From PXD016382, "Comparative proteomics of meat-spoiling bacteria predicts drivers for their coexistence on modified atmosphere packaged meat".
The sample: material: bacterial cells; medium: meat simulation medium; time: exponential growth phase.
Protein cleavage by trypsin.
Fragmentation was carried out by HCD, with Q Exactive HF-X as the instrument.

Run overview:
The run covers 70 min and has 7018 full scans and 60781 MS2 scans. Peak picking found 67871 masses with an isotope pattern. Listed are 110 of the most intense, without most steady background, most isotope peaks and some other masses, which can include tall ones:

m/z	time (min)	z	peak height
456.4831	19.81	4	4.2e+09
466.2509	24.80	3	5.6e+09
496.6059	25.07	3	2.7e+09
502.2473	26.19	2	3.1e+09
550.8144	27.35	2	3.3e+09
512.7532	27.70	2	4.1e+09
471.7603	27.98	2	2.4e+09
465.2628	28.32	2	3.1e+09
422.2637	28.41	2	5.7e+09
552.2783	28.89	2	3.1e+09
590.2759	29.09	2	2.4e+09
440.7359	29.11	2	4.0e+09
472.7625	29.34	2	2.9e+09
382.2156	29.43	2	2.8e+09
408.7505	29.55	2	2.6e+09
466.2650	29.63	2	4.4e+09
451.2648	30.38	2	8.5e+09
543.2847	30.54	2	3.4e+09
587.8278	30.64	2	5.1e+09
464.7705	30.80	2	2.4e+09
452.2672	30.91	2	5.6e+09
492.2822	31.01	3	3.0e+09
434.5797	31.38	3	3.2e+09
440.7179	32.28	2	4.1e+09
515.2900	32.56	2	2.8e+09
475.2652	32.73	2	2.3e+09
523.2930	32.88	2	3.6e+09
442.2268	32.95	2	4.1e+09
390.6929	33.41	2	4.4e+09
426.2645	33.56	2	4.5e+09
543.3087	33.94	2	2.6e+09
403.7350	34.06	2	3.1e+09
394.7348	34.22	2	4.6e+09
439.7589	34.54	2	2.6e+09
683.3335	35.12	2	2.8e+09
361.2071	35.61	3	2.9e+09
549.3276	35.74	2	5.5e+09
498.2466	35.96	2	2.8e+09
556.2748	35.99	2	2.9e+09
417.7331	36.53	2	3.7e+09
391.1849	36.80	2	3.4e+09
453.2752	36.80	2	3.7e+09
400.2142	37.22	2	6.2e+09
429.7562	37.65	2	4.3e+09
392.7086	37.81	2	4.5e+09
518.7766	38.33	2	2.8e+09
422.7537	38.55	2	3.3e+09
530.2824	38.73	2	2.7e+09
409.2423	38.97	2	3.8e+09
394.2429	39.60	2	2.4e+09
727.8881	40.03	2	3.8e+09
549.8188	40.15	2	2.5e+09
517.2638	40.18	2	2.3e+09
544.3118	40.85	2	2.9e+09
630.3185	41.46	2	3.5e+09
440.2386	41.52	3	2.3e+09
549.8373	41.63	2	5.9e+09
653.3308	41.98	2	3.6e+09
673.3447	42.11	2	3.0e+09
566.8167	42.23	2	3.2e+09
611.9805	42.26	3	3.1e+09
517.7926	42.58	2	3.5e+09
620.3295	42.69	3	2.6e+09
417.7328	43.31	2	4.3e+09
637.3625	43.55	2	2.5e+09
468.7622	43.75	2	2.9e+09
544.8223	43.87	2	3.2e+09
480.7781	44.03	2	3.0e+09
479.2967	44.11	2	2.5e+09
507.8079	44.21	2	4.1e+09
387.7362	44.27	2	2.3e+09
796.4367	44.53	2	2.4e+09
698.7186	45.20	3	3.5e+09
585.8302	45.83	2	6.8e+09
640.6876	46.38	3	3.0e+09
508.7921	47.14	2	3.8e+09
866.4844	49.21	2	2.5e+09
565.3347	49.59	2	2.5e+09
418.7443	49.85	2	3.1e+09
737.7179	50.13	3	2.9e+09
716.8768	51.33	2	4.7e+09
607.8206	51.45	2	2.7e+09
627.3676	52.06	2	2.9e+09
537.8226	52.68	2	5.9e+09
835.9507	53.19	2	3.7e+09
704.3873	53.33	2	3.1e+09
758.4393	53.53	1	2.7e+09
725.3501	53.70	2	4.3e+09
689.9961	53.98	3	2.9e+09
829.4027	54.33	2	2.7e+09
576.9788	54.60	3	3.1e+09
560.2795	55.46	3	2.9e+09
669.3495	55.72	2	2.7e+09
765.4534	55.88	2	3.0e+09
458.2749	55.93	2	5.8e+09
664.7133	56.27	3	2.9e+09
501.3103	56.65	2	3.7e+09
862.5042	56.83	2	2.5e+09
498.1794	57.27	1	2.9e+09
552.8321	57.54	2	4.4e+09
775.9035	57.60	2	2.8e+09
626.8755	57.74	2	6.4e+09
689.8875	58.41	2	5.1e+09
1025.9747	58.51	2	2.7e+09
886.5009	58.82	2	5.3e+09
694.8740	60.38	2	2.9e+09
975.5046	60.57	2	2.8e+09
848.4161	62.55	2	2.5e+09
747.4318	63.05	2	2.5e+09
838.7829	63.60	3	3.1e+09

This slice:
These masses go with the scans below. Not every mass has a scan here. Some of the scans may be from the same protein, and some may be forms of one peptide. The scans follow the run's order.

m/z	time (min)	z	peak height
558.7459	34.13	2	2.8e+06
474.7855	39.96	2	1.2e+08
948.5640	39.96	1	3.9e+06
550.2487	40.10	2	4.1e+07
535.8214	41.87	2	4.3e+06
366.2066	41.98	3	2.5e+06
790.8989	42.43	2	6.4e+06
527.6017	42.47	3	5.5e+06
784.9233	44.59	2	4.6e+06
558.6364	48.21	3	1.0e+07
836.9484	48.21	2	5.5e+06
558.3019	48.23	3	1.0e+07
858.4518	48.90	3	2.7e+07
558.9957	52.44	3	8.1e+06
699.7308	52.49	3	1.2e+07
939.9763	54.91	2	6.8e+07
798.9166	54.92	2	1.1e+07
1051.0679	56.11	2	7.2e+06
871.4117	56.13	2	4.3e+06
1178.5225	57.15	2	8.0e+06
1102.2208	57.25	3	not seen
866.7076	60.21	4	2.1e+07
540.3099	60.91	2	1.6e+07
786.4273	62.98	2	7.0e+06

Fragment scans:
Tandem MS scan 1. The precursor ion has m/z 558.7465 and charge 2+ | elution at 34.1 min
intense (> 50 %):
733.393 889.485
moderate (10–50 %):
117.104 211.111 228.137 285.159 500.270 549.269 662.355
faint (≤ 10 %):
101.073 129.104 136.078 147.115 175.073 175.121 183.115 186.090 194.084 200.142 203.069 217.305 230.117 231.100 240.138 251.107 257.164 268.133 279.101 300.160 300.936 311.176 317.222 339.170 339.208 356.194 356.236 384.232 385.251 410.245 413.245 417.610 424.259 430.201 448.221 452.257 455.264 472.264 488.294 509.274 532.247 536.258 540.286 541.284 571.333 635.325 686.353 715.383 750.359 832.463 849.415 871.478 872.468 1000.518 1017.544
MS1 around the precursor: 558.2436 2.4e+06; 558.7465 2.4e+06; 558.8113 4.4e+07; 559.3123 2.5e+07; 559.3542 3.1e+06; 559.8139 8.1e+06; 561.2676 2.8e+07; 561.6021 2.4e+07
Peak annotations:
Imm-Y 136.078
a2+ 175.073
y1+ 175.121
b2+ 203.069
y4+ 536.258
y5+ 635.325
y6-CH4SO+ 686.353
y6+ 750.359
Ranked matches:
  DSYDVM(+15.99)VDR with an M+1 precursor - likely, 70%
  something unlisted - unlikely, 30%
Protein: Sporulation initiation inhibitor protein Soj (KII88_02685, A0AB35FXS4), if the peptide is right

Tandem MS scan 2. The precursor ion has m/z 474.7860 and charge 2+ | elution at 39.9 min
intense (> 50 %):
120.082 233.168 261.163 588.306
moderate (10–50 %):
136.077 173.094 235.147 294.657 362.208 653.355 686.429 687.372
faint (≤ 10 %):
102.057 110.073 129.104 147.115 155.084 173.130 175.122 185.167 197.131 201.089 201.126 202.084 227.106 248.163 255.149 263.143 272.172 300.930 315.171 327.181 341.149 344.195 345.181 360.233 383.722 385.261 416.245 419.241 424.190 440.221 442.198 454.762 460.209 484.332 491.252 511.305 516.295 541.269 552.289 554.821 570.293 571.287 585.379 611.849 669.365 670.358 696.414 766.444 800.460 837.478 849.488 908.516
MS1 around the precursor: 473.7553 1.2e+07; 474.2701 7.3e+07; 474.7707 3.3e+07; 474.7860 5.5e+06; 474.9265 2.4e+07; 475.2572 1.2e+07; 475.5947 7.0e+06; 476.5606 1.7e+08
Peak annotations:
Imm-Y 136.077
y1+ 175.122
a2+ 235.147
y2-NH3+ 255.149
b2+ 263.143
y2+ 272.172
y3+ 385.261
y7-H2O++ 416.245
y4+ 484.332
y5+ 585.379
y6+ 686.429
y7+ 849.488
Ranked matches:
  VYTTVIPR - probable, 90%
Protein: Sporulation initiation inhibitor protein Soj (KII88_02685, A0AB35FXS4)
Probably co-isolated: FLVPENTK/2 at m/z 474.27, with y1+ 147.115, y2+ 248.163, b2+ 261.163, b3+ 360.233, y3+ 362.208, y4+ 491.252, y5+ 588.306, y6+ 687.372, y7+ 800.460

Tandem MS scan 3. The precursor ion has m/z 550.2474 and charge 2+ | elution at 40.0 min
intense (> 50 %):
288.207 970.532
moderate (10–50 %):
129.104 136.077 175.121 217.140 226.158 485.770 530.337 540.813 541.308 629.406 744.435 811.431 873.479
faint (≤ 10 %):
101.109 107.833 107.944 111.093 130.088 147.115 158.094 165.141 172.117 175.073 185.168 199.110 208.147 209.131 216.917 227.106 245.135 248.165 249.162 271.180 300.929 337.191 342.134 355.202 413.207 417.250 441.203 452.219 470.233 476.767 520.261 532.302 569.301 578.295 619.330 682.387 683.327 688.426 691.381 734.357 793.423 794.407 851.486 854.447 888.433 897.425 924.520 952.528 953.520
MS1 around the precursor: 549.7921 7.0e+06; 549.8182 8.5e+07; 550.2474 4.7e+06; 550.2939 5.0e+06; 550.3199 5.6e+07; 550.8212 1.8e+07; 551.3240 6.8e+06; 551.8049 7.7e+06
Peak annotations:
Imm-Y 136.077
y1-NH3+ 158.094
a2+ 175.073
y1+ 175.121
y4+ 520.261
y5+ 619.330
y6+ 734.357
y7+ 897.425
Ranked matches:
  DSYDVMVDR - probable, 90%
Protein: Sporulation initiation inhibitor protein Soj (KII88_02685, A0AB35FXS4)
Probably co-isolated: KPEDVLEIR/2 at m/z 549.82, with b2+ 226.158, y2+ 288.207, b3+ 355.202, y3+ 417.250, b4+ 470.233, y4+ 530.337, b5+ 569.301, y5+ 629.406, b6+ 682.387, y6+ 744.435, b7+ 811.431, y7+ 873.479, b8+ 924.520, y8+ 970.532

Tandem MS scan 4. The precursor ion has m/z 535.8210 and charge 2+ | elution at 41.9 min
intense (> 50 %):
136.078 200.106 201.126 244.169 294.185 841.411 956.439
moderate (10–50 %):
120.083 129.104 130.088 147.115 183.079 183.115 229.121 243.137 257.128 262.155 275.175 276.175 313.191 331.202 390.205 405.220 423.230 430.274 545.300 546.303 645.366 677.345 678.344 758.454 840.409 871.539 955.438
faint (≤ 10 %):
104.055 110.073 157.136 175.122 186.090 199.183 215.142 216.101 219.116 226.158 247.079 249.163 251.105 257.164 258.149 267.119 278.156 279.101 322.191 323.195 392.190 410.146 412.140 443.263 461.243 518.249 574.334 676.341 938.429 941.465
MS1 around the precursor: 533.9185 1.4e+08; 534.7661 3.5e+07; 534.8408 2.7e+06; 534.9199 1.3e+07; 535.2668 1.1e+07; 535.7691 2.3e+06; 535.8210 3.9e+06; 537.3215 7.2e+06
Peak annotations:
y1-H2O+ 129.104
y1-NH3+ 130.088
y1+ 147.115
b2-NH3+ 183.079
b2+ 200.106
y2-H2O+ 257.164
y2-NH3+ 258.149
y2+ 275.175
b3+ 313.191
y3+ 390.205
y4+ 461.243
y6+ 645.366
y7+ 758.454
y8+ 871.539
Ranked matches:
  AQIIALAN(+0.98)QK - confident, 99%
Protein: Sporulation initiation inhibitor protein Soj (KII88_02685, A0AB35FXS4)

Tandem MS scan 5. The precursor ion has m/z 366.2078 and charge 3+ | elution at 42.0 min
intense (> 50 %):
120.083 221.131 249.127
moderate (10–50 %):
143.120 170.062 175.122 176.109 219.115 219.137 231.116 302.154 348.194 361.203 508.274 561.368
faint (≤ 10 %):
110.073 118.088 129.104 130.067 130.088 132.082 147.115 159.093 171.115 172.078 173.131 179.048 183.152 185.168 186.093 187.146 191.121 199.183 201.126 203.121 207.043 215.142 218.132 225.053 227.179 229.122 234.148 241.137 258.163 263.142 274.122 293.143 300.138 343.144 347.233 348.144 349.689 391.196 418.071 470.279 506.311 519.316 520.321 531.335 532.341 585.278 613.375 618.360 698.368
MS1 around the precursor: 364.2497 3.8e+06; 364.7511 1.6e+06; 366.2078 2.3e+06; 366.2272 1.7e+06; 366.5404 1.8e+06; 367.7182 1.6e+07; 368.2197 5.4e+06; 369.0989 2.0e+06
Peak annotations: -
Ranked matches: unidentified

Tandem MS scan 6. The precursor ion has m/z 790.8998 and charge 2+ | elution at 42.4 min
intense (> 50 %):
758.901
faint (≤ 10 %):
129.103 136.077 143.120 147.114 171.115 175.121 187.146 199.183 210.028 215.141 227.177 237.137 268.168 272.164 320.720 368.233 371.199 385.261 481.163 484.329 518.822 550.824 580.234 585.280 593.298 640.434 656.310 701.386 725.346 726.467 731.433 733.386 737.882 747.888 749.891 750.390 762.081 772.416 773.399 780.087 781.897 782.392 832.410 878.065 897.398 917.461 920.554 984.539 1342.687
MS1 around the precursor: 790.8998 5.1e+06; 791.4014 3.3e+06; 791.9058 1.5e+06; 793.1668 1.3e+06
Peak annotations:
Imm-Y 136.077
y1+ 175.121
y3-NH3+ 368.233
y3+ 385.261
b4+ 481.163
y4+ 484.329
y9-CH4SO++ 518.822
y9++ 550.824
b5+ 580.234
y5+ 640.434
y12-CH4SO++ 701.386
y12++ 733.386
precursor-CH4SO++ 758.901
precursor-H2O++ 781.897
precursor-NH3++ 782.392
y8-NH3+ 984.539
b12-CH4SO+ 1342.687
Ranked matches:
  DSYDVM(+15.99)VDRVPIR - confident, 99%
Protein: Sporulation initiation inhibitor protein Soj (KII88_02685, A0AB35FXS4)

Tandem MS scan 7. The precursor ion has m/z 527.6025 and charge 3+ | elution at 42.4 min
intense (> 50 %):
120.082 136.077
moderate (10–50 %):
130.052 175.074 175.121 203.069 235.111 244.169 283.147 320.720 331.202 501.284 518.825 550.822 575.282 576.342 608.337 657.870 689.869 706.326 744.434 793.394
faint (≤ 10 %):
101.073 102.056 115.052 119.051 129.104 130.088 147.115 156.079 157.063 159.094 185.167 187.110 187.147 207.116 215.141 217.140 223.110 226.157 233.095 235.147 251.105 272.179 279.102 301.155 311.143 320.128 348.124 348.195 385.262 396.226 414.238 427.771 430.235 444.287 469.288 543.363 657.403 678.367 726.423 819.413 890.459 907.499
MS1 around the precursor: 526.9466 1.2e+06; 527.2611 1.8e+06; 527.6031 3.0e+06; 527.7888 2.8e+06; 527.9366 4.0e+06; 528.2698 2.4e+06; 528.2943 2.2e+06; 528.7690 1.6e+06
Same neutral mass as scan 6, at another charge and at about the same time. Recurring here: scan 6's y1+, y3+ and y9++.
Peak annotations:
Imm-Y 136.077
a2+ 175.074
y1+ 175.121
b2+ 203.069
y5++ 320.720
b3-H2O+ 348.124
y3+ 385.262
y7++ 427.771
y8-CH4SO++ 469.288
y8++ 501.284
y9-CH4SO++ 518.825
y9++ 550.822
y10-CH4SO++ 576.342
y10++ 608.337
y11-CH4SO++ 657.870
y11++ 689.869
Ranked matches:
  DSYDVM(+15.99)VDRVPIR - confident, 99%
Protein: Sporulation initiation inhibitor protein Soj (KII88_02685, A0AB35FXS4)
Probably co-isolated: FYSNVLSPK/2 at m/z 527.79, with y1+ 147.115, y2+ 244.169, b2+ 311.143, y3+ 331.202, y4+ 444.287, y6+ 657.403, y7+ 744.434, y8+ 907.499

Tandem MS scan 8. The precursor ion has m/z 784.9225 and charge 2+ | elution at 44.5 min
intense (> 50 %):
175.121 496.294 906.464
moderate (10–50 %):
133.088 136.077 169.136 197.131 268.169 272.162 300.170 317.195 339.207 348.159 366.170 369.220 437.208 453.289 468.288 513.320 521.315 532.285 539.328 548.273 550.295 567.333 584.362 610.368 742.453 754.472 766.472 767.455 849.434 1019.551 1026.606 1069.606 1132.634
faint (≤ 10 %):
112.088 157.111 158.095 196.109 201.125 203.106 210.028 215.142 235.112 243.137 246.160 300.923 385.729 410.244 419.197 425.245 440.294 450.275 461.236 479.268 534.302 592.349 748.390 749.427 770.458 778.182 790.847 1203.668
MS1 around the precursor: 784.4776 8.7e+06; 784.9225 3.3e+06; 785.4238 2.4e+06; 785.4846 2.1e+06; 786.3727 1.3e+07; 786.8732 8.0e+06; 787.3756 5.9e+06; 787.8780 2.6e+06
Peak annotations:
Imm-Y 136.077
b2+ 203.106
int(IGT) 272.162
b3-H2O+ 348.159
b3+ 366.170
b4-H2O+ 419.197
b4+ 437.208
y4+ 461.236
b5-H2O+ 532.285
y5+ 548.273
b5+ 550.295
y7+ 748.390
y8+ 849.434
y9+ 906.464
y10+ 1019.551
y11+ 1132.634
y12+ 1203.668
Ranked matches:
  TTYAIIGTTVSGQEK - confident, 99%
Protein: DUF5590 domain-containing protein (KII88_07485, A0AB35G110)

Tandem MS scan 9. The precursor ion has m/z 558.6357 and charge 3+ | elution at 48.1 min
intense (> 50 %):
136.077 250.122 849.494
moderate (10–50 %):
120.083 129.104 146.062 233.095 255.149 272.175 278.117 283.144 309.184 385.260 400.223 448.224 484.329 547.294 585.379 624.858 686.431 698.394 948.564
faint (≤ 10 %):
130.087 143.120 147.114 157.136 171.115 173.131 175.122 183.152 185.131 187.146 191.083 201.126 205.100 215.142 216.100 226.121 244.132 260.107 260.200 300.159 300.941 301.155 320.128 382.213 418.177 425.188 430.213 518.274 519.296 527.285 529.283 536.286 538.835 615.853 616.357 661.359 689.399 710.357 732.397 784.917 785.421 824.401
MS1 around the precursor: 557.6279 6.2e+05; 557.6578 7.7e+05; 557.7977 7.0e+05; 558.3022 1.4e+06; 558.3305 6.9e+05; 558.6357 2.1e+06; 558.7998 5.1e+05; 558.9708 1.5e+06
Peak annotations:
Imm-F 120.083
Imm-Y 136.077
int(TV-CO) 173.131
y1+ 175.122
int(TV) 201.126
int(FG) 205.100
int(DK) 244.132
a2+ 250.122
y2-NH3+ 255.149
b2-H2O+ 260.107
y2+ 272.175
b2+ 278.117
int(GDK) 301.155
int(FGD) 320.128
y3+ 385.260
int(GDKV) 400.223
b3+ 425.188
int(FGDK) 448.224
y4+ 484.329
y9++ 538.835
y5+ 585.379
y11-H2O++ 615.853
y11-H2O++ M+1 616.357
y11++ 624.858
y6+ 686.431
y12++ 698.394
b7+ 824.401
y7+ 849.494
y8+ 948.564
Ranked matches:
  NYFGDKVYTTVIPR with an M+1 precursor - confident, 99%
Protein: Sporulation initiation inhibitor protein Soj (KII88_02685, A0AB35FXS4)

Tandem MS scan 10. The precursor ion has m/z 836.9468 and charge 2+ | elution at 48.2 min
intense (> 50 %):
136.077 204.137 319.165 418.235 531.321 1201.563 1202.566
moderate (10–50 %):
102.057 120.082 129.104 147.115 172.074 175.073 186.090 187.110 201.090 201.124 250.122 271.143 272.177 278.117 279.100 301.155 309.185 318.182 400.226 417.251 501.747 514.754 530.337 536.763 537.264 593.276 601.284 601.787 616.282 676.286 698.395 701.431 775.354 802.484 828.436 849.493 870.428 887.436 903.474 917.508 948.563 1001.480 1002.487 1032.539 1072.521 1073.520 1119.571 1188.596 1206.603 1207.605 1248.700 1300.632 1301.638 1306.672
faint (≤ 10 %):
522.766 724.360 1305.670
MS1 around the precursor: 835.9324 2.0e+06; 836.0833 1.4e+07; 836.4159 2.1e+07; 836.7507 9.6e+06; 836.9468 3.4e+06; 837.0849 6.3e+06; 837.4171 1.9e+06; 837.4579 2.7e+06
Peak annotations:
Imm-F 120.082
Imm-Y 136.077
a2+ 250.122
y2+ 272.177
b2+ 278.117
y12++ 698.395
precursor-NH3++ 828.436
y7+ 849.493
y8+ 948.563
y11+ 1248.700
Ranked matches:
  NYFGDKVYTTVIPR - probable, 90%
Protein: Sporulation initiation inhibitor protein Soj (KII88_02685, A0AB35FXS4)

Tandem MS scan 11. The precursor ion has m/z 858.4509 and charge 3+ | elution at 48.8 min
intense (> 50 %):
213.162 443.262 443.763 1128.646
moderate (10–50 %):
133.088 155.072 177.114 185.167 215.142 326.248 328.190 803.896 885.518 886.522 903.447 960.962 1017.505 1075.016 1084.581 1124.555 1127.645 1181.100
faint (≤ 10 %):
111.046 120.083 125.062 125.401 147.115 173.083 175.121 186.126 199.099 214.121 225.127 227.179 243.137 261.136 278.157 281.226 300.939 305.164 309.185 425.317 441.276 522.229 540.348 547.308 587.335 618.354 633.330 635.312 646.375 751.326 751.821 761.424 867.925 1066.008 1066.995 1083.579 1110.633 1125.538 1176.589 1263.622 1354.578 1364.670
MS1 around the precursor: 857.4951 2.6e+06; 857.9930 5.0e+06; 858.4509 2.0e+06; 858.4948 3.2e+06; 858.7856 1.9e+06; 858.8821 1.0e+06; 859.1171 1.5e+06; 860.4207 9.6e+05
Peak annotations:
y1+ 175.121
a2+ 185.167
b2+ 213.162
b3+ 326.248
int(LVD) 328.190
b4+ 425.317
int(LLVD) 441.276
b5+ 540.348
y5+ 633.330
y6+ 761.424
y16++ 803.896
y17++ 867.925
y18++ 903.447
y19++ 960.962
y20++ 1017.505
y21-H2O++ 1066.008
y21++ 1075.016
y22++ 1124.555
y11+ 1176.589
y23++ 1181.100
y12+ 1263.622
y13+ 1364.670
Ranked matches:
  VLLVDIDAQGNATSGSGVDKSELER - confident, 99%
Protein: Sporulation initiation inhibitor protein Soj (KII88_02685, A0AB35FXS4)

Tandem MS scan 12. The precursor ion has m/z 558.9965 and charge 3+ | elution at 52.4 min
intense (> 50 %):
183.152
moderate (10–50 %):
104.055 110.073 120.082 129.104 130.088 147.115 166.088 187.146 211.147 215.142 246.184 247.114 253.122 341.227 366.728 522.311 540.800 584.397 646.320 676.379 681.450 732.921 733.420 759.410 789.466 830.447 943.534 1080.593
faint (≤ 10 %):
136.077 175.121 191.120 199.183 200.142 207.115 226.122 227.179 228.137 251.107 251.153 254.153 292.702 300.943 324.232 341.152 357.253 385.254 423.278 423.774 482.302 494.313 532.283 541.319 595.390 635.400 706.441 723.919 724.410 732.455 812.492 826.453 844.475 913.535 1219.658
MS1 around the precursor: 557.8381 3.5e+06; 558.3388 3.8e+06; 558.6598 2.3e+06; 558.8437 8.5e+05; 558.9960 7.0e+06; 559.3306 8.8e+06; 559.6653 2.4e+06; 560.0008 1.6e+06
Peak annotations: -
Ranked matches: no reliable match

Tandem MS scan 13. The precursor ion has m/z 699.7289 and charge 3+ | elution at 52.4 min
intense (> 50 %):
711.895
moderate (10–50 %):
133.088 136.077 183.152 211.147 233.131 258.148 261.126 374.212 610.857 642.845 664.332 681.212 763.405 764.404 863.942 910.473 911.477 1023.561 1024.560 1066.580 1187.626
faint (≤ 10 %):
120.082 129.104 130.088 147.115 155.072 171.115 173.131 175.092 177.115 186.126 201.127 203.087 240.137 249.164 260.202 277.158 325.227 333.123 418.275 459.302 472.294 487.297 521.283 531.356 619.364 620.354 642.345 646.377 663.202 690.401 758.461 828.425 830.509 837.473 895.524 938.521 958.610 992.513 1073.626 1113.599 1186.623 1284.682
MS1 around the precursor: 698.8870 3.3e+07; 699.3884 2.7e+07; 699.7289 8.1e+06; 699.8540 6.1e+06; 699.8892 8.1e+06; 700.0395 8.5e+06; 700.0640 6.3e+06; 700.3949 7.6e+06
Peak annotations: -
Ranked matches: no confident match

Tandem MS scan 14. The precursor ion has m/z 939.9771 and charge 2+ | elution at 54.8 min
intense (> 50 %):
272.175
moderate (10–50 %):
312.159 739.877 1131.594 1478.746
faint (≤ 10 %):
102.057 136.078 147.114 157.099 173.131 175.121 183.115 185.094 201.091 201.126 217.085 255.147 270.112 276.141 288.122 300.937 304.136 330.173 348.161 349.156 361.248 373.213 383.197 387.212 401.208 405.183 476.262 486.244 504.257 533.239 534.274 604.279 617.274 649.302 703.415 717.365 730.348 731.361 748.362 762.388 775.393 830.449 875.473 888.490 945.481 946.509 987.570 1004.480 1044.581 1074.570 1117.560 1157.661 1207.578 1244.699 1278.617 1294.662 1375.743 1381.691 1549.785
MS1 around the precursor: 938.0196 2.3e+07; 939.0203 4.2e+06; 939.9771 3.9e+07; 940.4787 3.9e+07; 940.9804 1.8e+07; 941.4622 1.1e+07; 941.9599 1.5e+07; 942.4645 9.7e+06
Peak annotations:
Imm-E 102.057
Imm-Y 136.078
int(PS-CO) 157.099
a2+ 173.131
y1+ 175.121
b2-H2O+ 183.115
int(PS) 185.094
int(EA) 201.091
b2+ 201.126
int(SE) 217.085
y2-NH3+ 255.147
int(SEA-H2O) 270.112
y2+ 272.175
int(SEA) 288.122
b3-H2O+ 312.159
b3+ 330.173
int(YGQ) 349.156
a4+ 373.213
b4-H2O+ 383.197
b4+ 401.208
int(PSYGQ) 533.239
y4+ 534.274
int(PSYGQA) 604.279
y5+ 649.302
b7-H2O+ 730.348
y13-NH3++ 731.361
y13++ 739.877
b7+ 748.362
y6+ 762.388
y14++ 775.393
y7+ 875.473
y8+ 946.509
b10+ 1004.480
y9+ 1074.570
b11+ 1117.560
y10+ 1131.594
y11+ 1294.662
y12+ 1381.691
y13+ 1478.746
y14+ 1549.785
Ranked matches:
  LSEAPSYGQAIIDFDPR - confident, 99%
Protein: Sporulation initiation inhibitor protein Soj (KII88_02685, A0AB35FXS4)
Probably co-isolated: SIM(+15.99)GVMSLGVGQGADVTIK/2 at m/z 940.00, with y1+ 147.114, b3+ 348.161, y3+ 361.248, b4+ 405.183, b5+ 504.257, y9+ 888.490, y11+ 1044.581, y12+ 1157.661, y13+ 1244.699, y14+ 1375.743

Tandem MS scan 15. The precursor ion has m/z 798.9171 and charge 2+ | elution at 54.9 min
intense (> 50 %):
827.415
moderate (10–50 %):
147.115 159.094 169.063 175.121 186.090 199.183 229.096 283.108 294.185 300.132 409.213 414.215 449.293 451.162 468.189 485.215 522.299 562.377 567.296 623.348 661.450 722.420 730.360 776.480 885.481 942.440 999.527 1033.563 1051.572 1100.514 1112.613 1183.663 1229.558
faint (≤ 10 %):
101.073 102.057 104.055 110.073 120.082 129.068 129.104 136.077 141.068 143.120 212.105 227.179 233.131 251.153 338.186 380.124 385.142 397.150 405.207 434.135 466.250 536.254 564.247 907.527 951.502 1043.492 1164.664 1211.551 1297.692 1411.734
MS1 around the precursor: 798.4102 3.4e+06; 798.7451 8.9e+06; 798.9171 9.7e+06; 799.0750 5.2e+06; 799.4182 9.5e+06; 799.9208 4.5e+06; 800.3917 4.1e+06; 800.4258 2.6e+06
Peak annotations:
Imm-Q 101.073
Imm-F 120.082
y1-H2O+ 129.104
Imm-Y 136.077
y1+ 147.115
b2-NH3+ 169.063
b2+ 186.090
b3-NH3+ 283.108
y2+ 294.185
b3+ 300.132
b4-NH3+ 397.150
y3+ 409.213
b5-NH3+ 468.189
b5+ 485.215
y4+ 522.299
y5+ 623.348
y6+ 722.420
y7+ 885.481
y8+ 999.527
y9+ 1112.613
y11+ 1297.692
y12+ 1411.734
Ranked matches:
  GQNNALNYVTLDFK - confident, 99%
Protein: DUF5590 domain-containing protein (KII88_07485, A0AB35G110)

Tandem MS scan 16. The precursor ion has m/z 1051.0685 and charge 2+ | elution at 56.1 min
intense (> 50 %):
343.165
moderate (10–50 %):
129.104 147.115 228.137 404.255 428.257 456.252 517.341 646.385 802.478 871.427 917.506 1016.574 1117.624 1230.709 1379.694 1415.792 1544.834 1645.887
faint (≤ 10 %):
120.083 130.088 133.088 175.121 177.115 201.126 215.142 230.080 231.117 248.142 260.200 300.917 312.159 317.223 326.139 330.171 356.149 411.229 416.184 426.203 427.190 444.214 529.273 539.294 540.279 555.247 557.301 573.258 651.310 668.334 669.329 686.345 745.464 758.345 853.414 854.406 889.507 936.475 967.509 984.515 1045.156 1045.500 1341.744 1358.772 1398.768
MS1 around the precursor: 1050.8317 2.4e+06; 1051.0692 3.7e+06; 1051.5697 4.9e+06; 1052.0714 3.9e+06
Peak annotations:
y1-H2O+ 129.104
y1-NH3+ 130.088
y1+ 147.115
int(TV) 201.126
int(IT) 215.142
b2+ 228.137
int(ND) 230.080
y2+ 260.200
int(DIT-H2O) 312.159
y3+ 317.223
b3-NH3+ 326.139
int(DIT) 330.171
b3+ 343.165
y4+ 404.255
int(TEGQ) 416.184
a4+ 428.257
int(NDIT) 444.214
b4+ 456.252
y5+ 517.341
b5-H2O+ 539.294
b5-NH3+ 540.279
b5+ 557.301
y6+ 646.385
b6-H2O+ 668.334
b6+ 686.345
y8+ 802.478
b8-H2O+ 853.414
b8-NH3+ 854.406
b8+ 871.427
y9+ 917.506
b9+ 984.515
y10+ 1016.574
y11+ 1117.624
y12+ 1230.709
y13-NH3+ 1341.744
y13+ 1358.772
y14-NH3+ 1398.768
y14+ 1415.792
y15+ 1544.834
y16+ 1645.887
Ranked matches:
  LNDITEGQLTVDGVEISGLK - confident, 99%
Protein: Phosphonate ABC transporter ATP-binding protein (phnC, A0AB35FWB8)

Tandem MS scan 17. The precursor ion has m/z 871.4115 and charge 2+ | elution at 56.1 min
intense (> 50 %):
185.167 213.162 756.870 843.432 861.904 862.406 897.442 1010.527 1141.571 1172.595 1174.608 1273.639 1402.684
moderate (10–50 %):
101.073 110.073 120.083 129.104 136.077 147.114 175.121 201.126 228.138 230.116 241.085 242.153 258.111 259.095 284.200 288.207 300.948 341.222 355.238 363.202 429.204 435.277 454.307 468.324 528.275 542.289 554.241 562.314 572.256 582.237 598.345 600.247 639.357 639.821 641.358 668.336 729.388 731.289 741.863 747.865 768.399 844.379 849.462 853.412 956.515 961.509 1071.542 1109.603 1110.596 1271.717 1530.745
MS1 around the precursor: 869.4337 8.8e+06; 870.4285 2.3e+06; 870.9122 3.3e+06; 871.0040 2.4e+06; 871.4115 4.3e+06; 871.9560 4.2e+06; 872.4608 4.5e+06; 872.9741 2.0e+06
Peak annotations:
Imm-H 110.073
Imm-F 120.083
Imm-Y 136.077
y1+ 175.121
b2-H2O+ 241.085
b2+ 259.095
y3+ 363.202
a5+ 572.256
b5-H2O+ 582.237
b5+ 600.247
y5+ 639.357
y10++ 639.821
y11++ 668.336
b6+ 731.289
y12++ 741.863
y6+ 768.399
b7+ 844.379
precursor-H2O++ 861.904
precursor-NH3++ 862.406
y7+ 897.442
y8+ 1010.527
y9+ 1141.571
Ranked matches:
  EEFGHMIEEYITSR with an M+1 precursor - confident, 99%
Protein: Probable GTP-binding protein EngB (yihA, A0AB35FYM5)

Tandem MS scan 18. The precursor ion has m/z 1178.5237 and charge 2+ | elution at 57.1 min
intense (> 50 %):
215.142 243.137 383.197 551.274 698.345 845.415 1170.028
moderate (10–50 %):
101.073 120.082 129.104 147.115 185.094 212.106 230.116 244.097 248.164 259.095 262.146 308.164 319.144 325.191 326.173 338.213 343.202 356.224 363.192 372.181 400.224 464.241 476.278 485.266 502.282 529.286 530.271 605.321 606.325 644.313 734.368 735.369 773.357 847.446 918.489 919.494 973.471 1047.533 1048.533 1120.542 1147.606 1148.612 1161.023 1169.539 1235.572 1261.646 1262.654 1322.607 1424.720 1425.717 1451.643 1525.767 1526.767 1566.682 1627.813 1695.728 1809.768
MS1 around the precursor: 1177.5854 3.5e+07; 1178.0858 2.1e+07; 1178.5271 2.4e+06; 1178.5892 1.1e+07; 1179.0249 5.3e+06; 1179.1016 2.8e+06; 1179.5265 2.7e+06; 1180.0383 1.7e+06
Peak annotations:
a1+ 101.073
Imm-F 120.082
y1-H2O+ 129.104
y1+ 147.115
b2-H2O+ 212.106
int(TL) 215.142
b2+ 230.116
int(NE) 244.097
y2+ 248.164
int(GFN) 319.144
b3-H2O+ 325.191
b3-NH3+ 326.173
b3+ 343.202
b4-NH3+ 383.197
b4+ 400.224
y4+ 464.241
b5-H2O+ 529.286
b5-NH3+ 530.271
y5+ 551.274
b6-NH3+ 644.313
y6+ 698.345
b7-NH3+ 773.357
y7+ 845.415
y8+ 973.471
y9+ 1120.542
precursor-NH3++ 1170.028
y10+ 1235.572
y11+ 1322.607
y12+ 1451.643
y13+ 1566.682
y14+ 1695.728
y15+ 1809.768
Ranked matches:
  QTLGFNEDESDFQFFSSETK - probable, 90%
Protein: Probable GTP-binding protein EngB (yihA, A0AB35FYM5)
Probably co-isolated: EIIEENTTYNVEAIEELTDK/2 at m/z 1177.08, with b2+ 243.137, b3+ 356.224, y3+ 363.192, y4+ 476.278, b4+ 485.266, y5+ 605.321, y6+ 734.368, y7+ 847.446, y8+ 918.489, y9+ 1047.533

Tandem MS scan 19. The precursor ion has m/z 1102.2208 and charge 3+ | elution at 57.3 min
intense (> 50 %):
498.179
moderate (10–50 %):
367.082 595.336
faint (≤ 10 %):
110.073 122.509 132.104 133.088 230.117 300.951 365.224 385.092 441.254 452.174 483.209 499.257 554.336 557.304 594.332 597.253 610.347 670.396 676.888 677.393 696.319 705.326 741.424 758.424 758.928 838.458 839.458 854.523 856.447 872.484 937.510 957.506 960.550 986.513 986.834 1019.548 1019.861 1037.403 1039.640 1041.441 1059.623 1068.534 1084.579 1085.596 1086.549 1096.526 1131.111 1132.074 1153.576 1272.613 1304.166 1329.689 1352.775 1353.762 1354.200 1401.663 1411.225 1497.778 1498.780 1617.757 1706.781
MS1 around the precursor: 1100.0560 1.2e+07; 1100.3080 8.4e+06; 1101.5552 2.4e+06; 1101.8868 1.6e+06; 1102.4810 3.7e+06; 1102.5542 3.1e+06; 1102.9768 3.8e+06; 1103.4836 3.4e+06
Peak annotations:
Imm-H 110.073
b4+ 483.209
b5+ 597.253
y13++ 676.888
y13++ M+1 677.393
b6+ 696.319
y14++ 758.424
y14++ M+1 758.928
y8+ 854.523
y10+ 1039.640
y22++ 1131.111
y13+ 1352.775
Ranked matches:
  MDVHNVDMVMSAVSAAQYPTDGKPEIALVGR with an M+3 precursor - likely, 70%
  MDVHNVDMVMSAVSAAQ(+0.98)YPTDGKPEIALVGR with an M+2 precursor - unlikely, 20%
Protein: Probable GTP-binding protein EngB (yihA, A0AB35FYM5)

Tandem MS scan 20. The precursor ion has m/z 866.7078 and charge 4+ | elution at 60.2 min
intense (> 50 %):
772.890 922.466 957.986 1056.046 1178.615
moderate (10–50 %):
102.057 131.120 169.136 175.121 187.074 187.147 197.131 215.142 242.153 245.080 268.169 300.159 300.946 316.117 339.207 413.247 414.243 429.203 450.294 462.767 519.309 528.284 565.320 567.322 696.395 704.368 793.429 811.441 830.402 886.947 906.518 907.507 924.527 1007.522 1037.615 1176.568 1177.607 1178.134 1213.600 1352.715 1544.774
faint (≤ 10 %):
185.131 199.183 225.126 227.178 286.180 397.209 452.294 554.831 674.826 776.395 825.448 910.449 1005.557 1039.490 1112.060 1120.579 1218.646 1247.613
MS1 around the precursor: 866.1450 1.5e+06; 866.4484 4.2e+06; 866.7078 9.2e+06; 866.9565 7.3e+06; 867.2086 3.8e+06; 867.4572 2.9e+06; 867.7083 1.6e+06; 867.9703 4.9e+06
Peak annotations:
Imm-E 102.057
y1+ 175.121
int(LA) 185.131
int(AD) 187.074
a2+ 187.147
b2-H2O+ 197.131
int(LL-CO) 199.183
b2+ 215.142
int(LL) 227.178
int(VAA) 242.153
int(DE) 245.080
b3-H2O+ 268.169
b3+ 286.180
int(LAD) 300.159
int(ADE) 316.117
int(PVAA) 339.207
b4-NH3+ 397.209
int(LLAD) 413.247
b4+ 414.243
int(LADE) 429.203
int(PVAAL) 452.294
b5+ 528.284
y4+ 565.320
int(PVAALD) 567.322
y11++ 674.826
y19+++ 704.368
y13++ 772.890
b8-H2O+ 793.429
b8+ 811.441
y14++ 830.402
y15++ 886.947
b9-H2O+ 906.518
b9-NH3+ 907.507
y7+ 910.449
y16++ 922.466
b9+ 924.527
y17++ 957.986
y18++ 1007.522
b10+ 1037.615
y19++ 1056.046
y20-NH3++ 1112.060
y20++ 1120.579
y9+ 1176.568
y22++ 1213.600
b13+ 1352.715
y13+ 1544.774
Ranked matches:
  TLAQNPSVLLADEPVAALDPVTAHEVMDDFKR with an M+1 precursor - confident, 99%
Protein: Phosphonate ABC transporter ATP-binding protein (phnC, A0AB35FWB8)

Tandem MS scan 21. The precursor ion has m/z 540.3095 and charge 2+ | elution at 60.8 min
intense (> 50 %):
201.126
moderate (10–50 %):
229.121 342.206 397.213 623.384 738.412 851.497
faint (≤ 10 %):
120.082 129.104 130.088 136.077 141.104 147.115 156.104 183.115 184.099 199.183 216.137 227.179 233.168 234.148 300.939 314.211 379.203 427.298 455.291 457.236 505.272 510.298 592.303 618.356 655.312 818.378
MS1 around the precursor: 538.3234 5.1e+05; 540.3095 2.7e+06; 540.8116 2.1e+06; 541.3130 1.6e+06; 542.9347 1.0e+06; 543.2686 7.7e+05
Peak annotations:
y1-H2O+ 129.104
y1-NH3+ 130.088
Imm-Y 136.077
y1+ 147.115
int(IL-CO) 199.183
a2+ 201.126
y2-H2O+ 216.137
int(IL) 227.179
b2+ 229.121
y2+ 234.148
a3+ 314.211
b3+ 342.206
y3-H2O+ 379.203
y3+ 397.213
int(ILDL) 455.291
b4+ 457.236
int(DLIY) 505.272
y4+ 510.298
y5+ 623.384
y6+ 738.412
y7+ 851.497
Ranked matches:
  DILDLIYSK - confident, 99%
Protein: Phosphonate ABC transporter ATP-binding protein (phnC, A0AB35FWB8)

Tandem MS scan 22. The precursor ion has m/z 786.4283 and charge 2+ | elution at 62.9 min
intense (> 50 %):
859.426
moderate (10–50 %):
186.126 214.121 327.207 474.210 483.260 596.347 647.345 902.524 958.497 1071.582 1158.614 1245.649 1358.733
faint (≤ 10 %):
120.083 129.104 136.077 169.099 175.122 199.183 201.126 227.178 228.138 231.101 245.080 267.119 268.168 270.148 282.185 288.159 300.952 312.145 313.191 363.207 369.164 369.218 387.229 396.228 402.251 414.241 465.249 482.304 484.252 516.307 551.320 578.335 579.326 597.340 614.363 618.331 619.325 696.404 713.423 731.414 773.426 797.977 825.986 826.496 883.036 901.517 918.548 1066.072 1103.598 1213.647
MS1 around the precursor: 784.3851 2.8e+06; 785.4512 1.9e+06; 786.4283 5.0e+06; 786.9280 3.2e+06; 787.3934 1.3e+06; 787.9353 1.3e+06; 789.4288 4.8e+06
Peak annotations:
y1+ 175.122
a2+ 186.126
int(LS) 201.126
b2+ 214.121
int(LSS-H2O) 270.148
int(LSS) 288.159
b3+ 327.207
int(VLSS) 387.229
b4-H2O+ 396.228
b4+ 414.241
b5-H2O+ 483.260
y4+ 516.307
b6-H2O+ 596.347
b6+ 614.363
y5+ 647.345
b7-NH3+ 696.404
b7+ 713.423
y7+ 859.426
y8+ 958.497
y9+ 1071.582
y10+ 1158.614
y11+ 1245.649
y12+ 1358.733
Ranked matches:
  NVLSSLVPDMPIMR - confident, 99%
Protein: Phosphonate ABC transporter ATP-binding protein (phnC, A0AB35FWB8)

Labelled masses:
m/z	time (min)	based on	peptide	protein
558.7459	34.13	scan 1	DSYDVM(+15.99)VDR with an M+1 precursor (uncertain)	Sporulation initiation inhibitor protein Soj (A0AB35FXS4), if the peptide is right
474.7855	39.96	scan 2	VYTTVIPR	Sporulation initiation inhibitor protein Soj (A0AB35FXS4)
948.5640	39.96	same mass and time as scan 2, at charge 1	VYTTVIPR	Sporulation initiation inhibitor protein Soj (A0AB35FXS4)
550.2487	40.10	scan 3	DSYDVMVDR	Sporulation initiation inhibitor protein Soj (A0AB35FXS4)
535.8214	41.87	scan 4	AQIIALAN(+0.98)QK	Sporulation initiation inhibitor protein Soj (A0AB35FXS4)
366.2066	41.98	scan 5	unknown	-
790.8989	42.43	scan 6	DSYDVM(+15.99)VDRVPIR	Sporulation initiation inhibitor protein Soj (A0AB35FXS4)
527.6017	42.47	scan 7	DSYDVM(+15.99)VDRVPIR	Sporulation initiation inhibitor protein Soj (A0AB35FXS4)
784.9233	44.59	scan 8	TTYAIIGTTVSGQEK	DUF5590 domain-containing protein (A0AB35G110)
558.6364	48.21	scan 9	NYFGDKVYTTVIPR with an M+1 precursor	Sporulation initiation inhibitor protein Soj (A0AB35FXS4)
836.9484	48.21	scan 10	NYFGDKVYTTVIPR	Sporulation initiation inhibitor protein Soj (A0AB35FXS4)
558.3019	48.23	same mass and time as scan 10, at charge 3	NYFGDKVYTTVIPR	Sporulation initiation inhibitor protein Soj (A0AB35FXS4)
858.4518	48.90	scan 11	VLLVDIDAQGNATSGSGVDKSELER	Sporulation initiation inhibitor protein Soj (A0AB35FXS4)
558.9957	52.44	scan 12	unknown	-
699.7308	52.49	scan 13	unknown	-
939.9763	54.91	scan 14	LSEAPSYGQAIIDFDPR	Sporulation initiation inhibitor protein Soj (A0AB35FXS4)
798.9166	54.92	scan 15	GQNNALNYVTLDFK	DUF5590 domain-containing protein (A0AB35G110)
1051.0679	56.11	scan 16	LNDITEGQLTVDGVEISGLK	phnC
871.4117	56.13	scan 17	EEFGHMIEEYITSR with an M+1 precursor	yihA
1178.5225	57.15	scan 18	QTLGFNEDESDFQFFSSETK	yihA
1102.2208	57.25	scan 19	MDVHNVDMVMSAVSAAQYPTDGKPEIALVGR with an M+3 precursor (uncertain)	yihA
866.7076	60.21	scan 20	TLAQNPSVLLADEPVAALDPVTAHEVMDDFKR with an M+1 precursor	phnC
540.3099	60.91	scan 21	DILDLIYSK	phnC
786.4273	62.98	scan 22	NVLSSLVPDMPIMR	phnC

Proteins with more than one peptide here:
- Scans 2, 3, 4, 6, 7, 9, 10, 11 and 14: 7 peptides of Sporulation initiation inhibitor protein Soj (KII88_02685, A0AB35FXS4). These scans cover residues 2-11, 34-71, 200-213 and 217-233 of its 253 residues. Scan 1 may belong here too.
- Scans 8 and 15: 2 peptides of DUF5590 domain-containing protein (KII88_07485, A0AB35G110). These scans cover residues 79-93 and 151-164 of its 175 residues.
- Scans 16, 20, 21 and 22: 4 peptides of Phosphonate ABC transporter ATP-binding protein (phnC, A0AB35FWB8). These scans cover residues 51-70, 99-112, 159-190 and 236-244 of its 249 residues.
- Scans 17, 18 and 19: 3 peptides of Probable GTP-binding protein EngB (yihA, A0AB35FYM5). These scans cover residues 1-31, 90-103 and 161-180 of its 194 residues.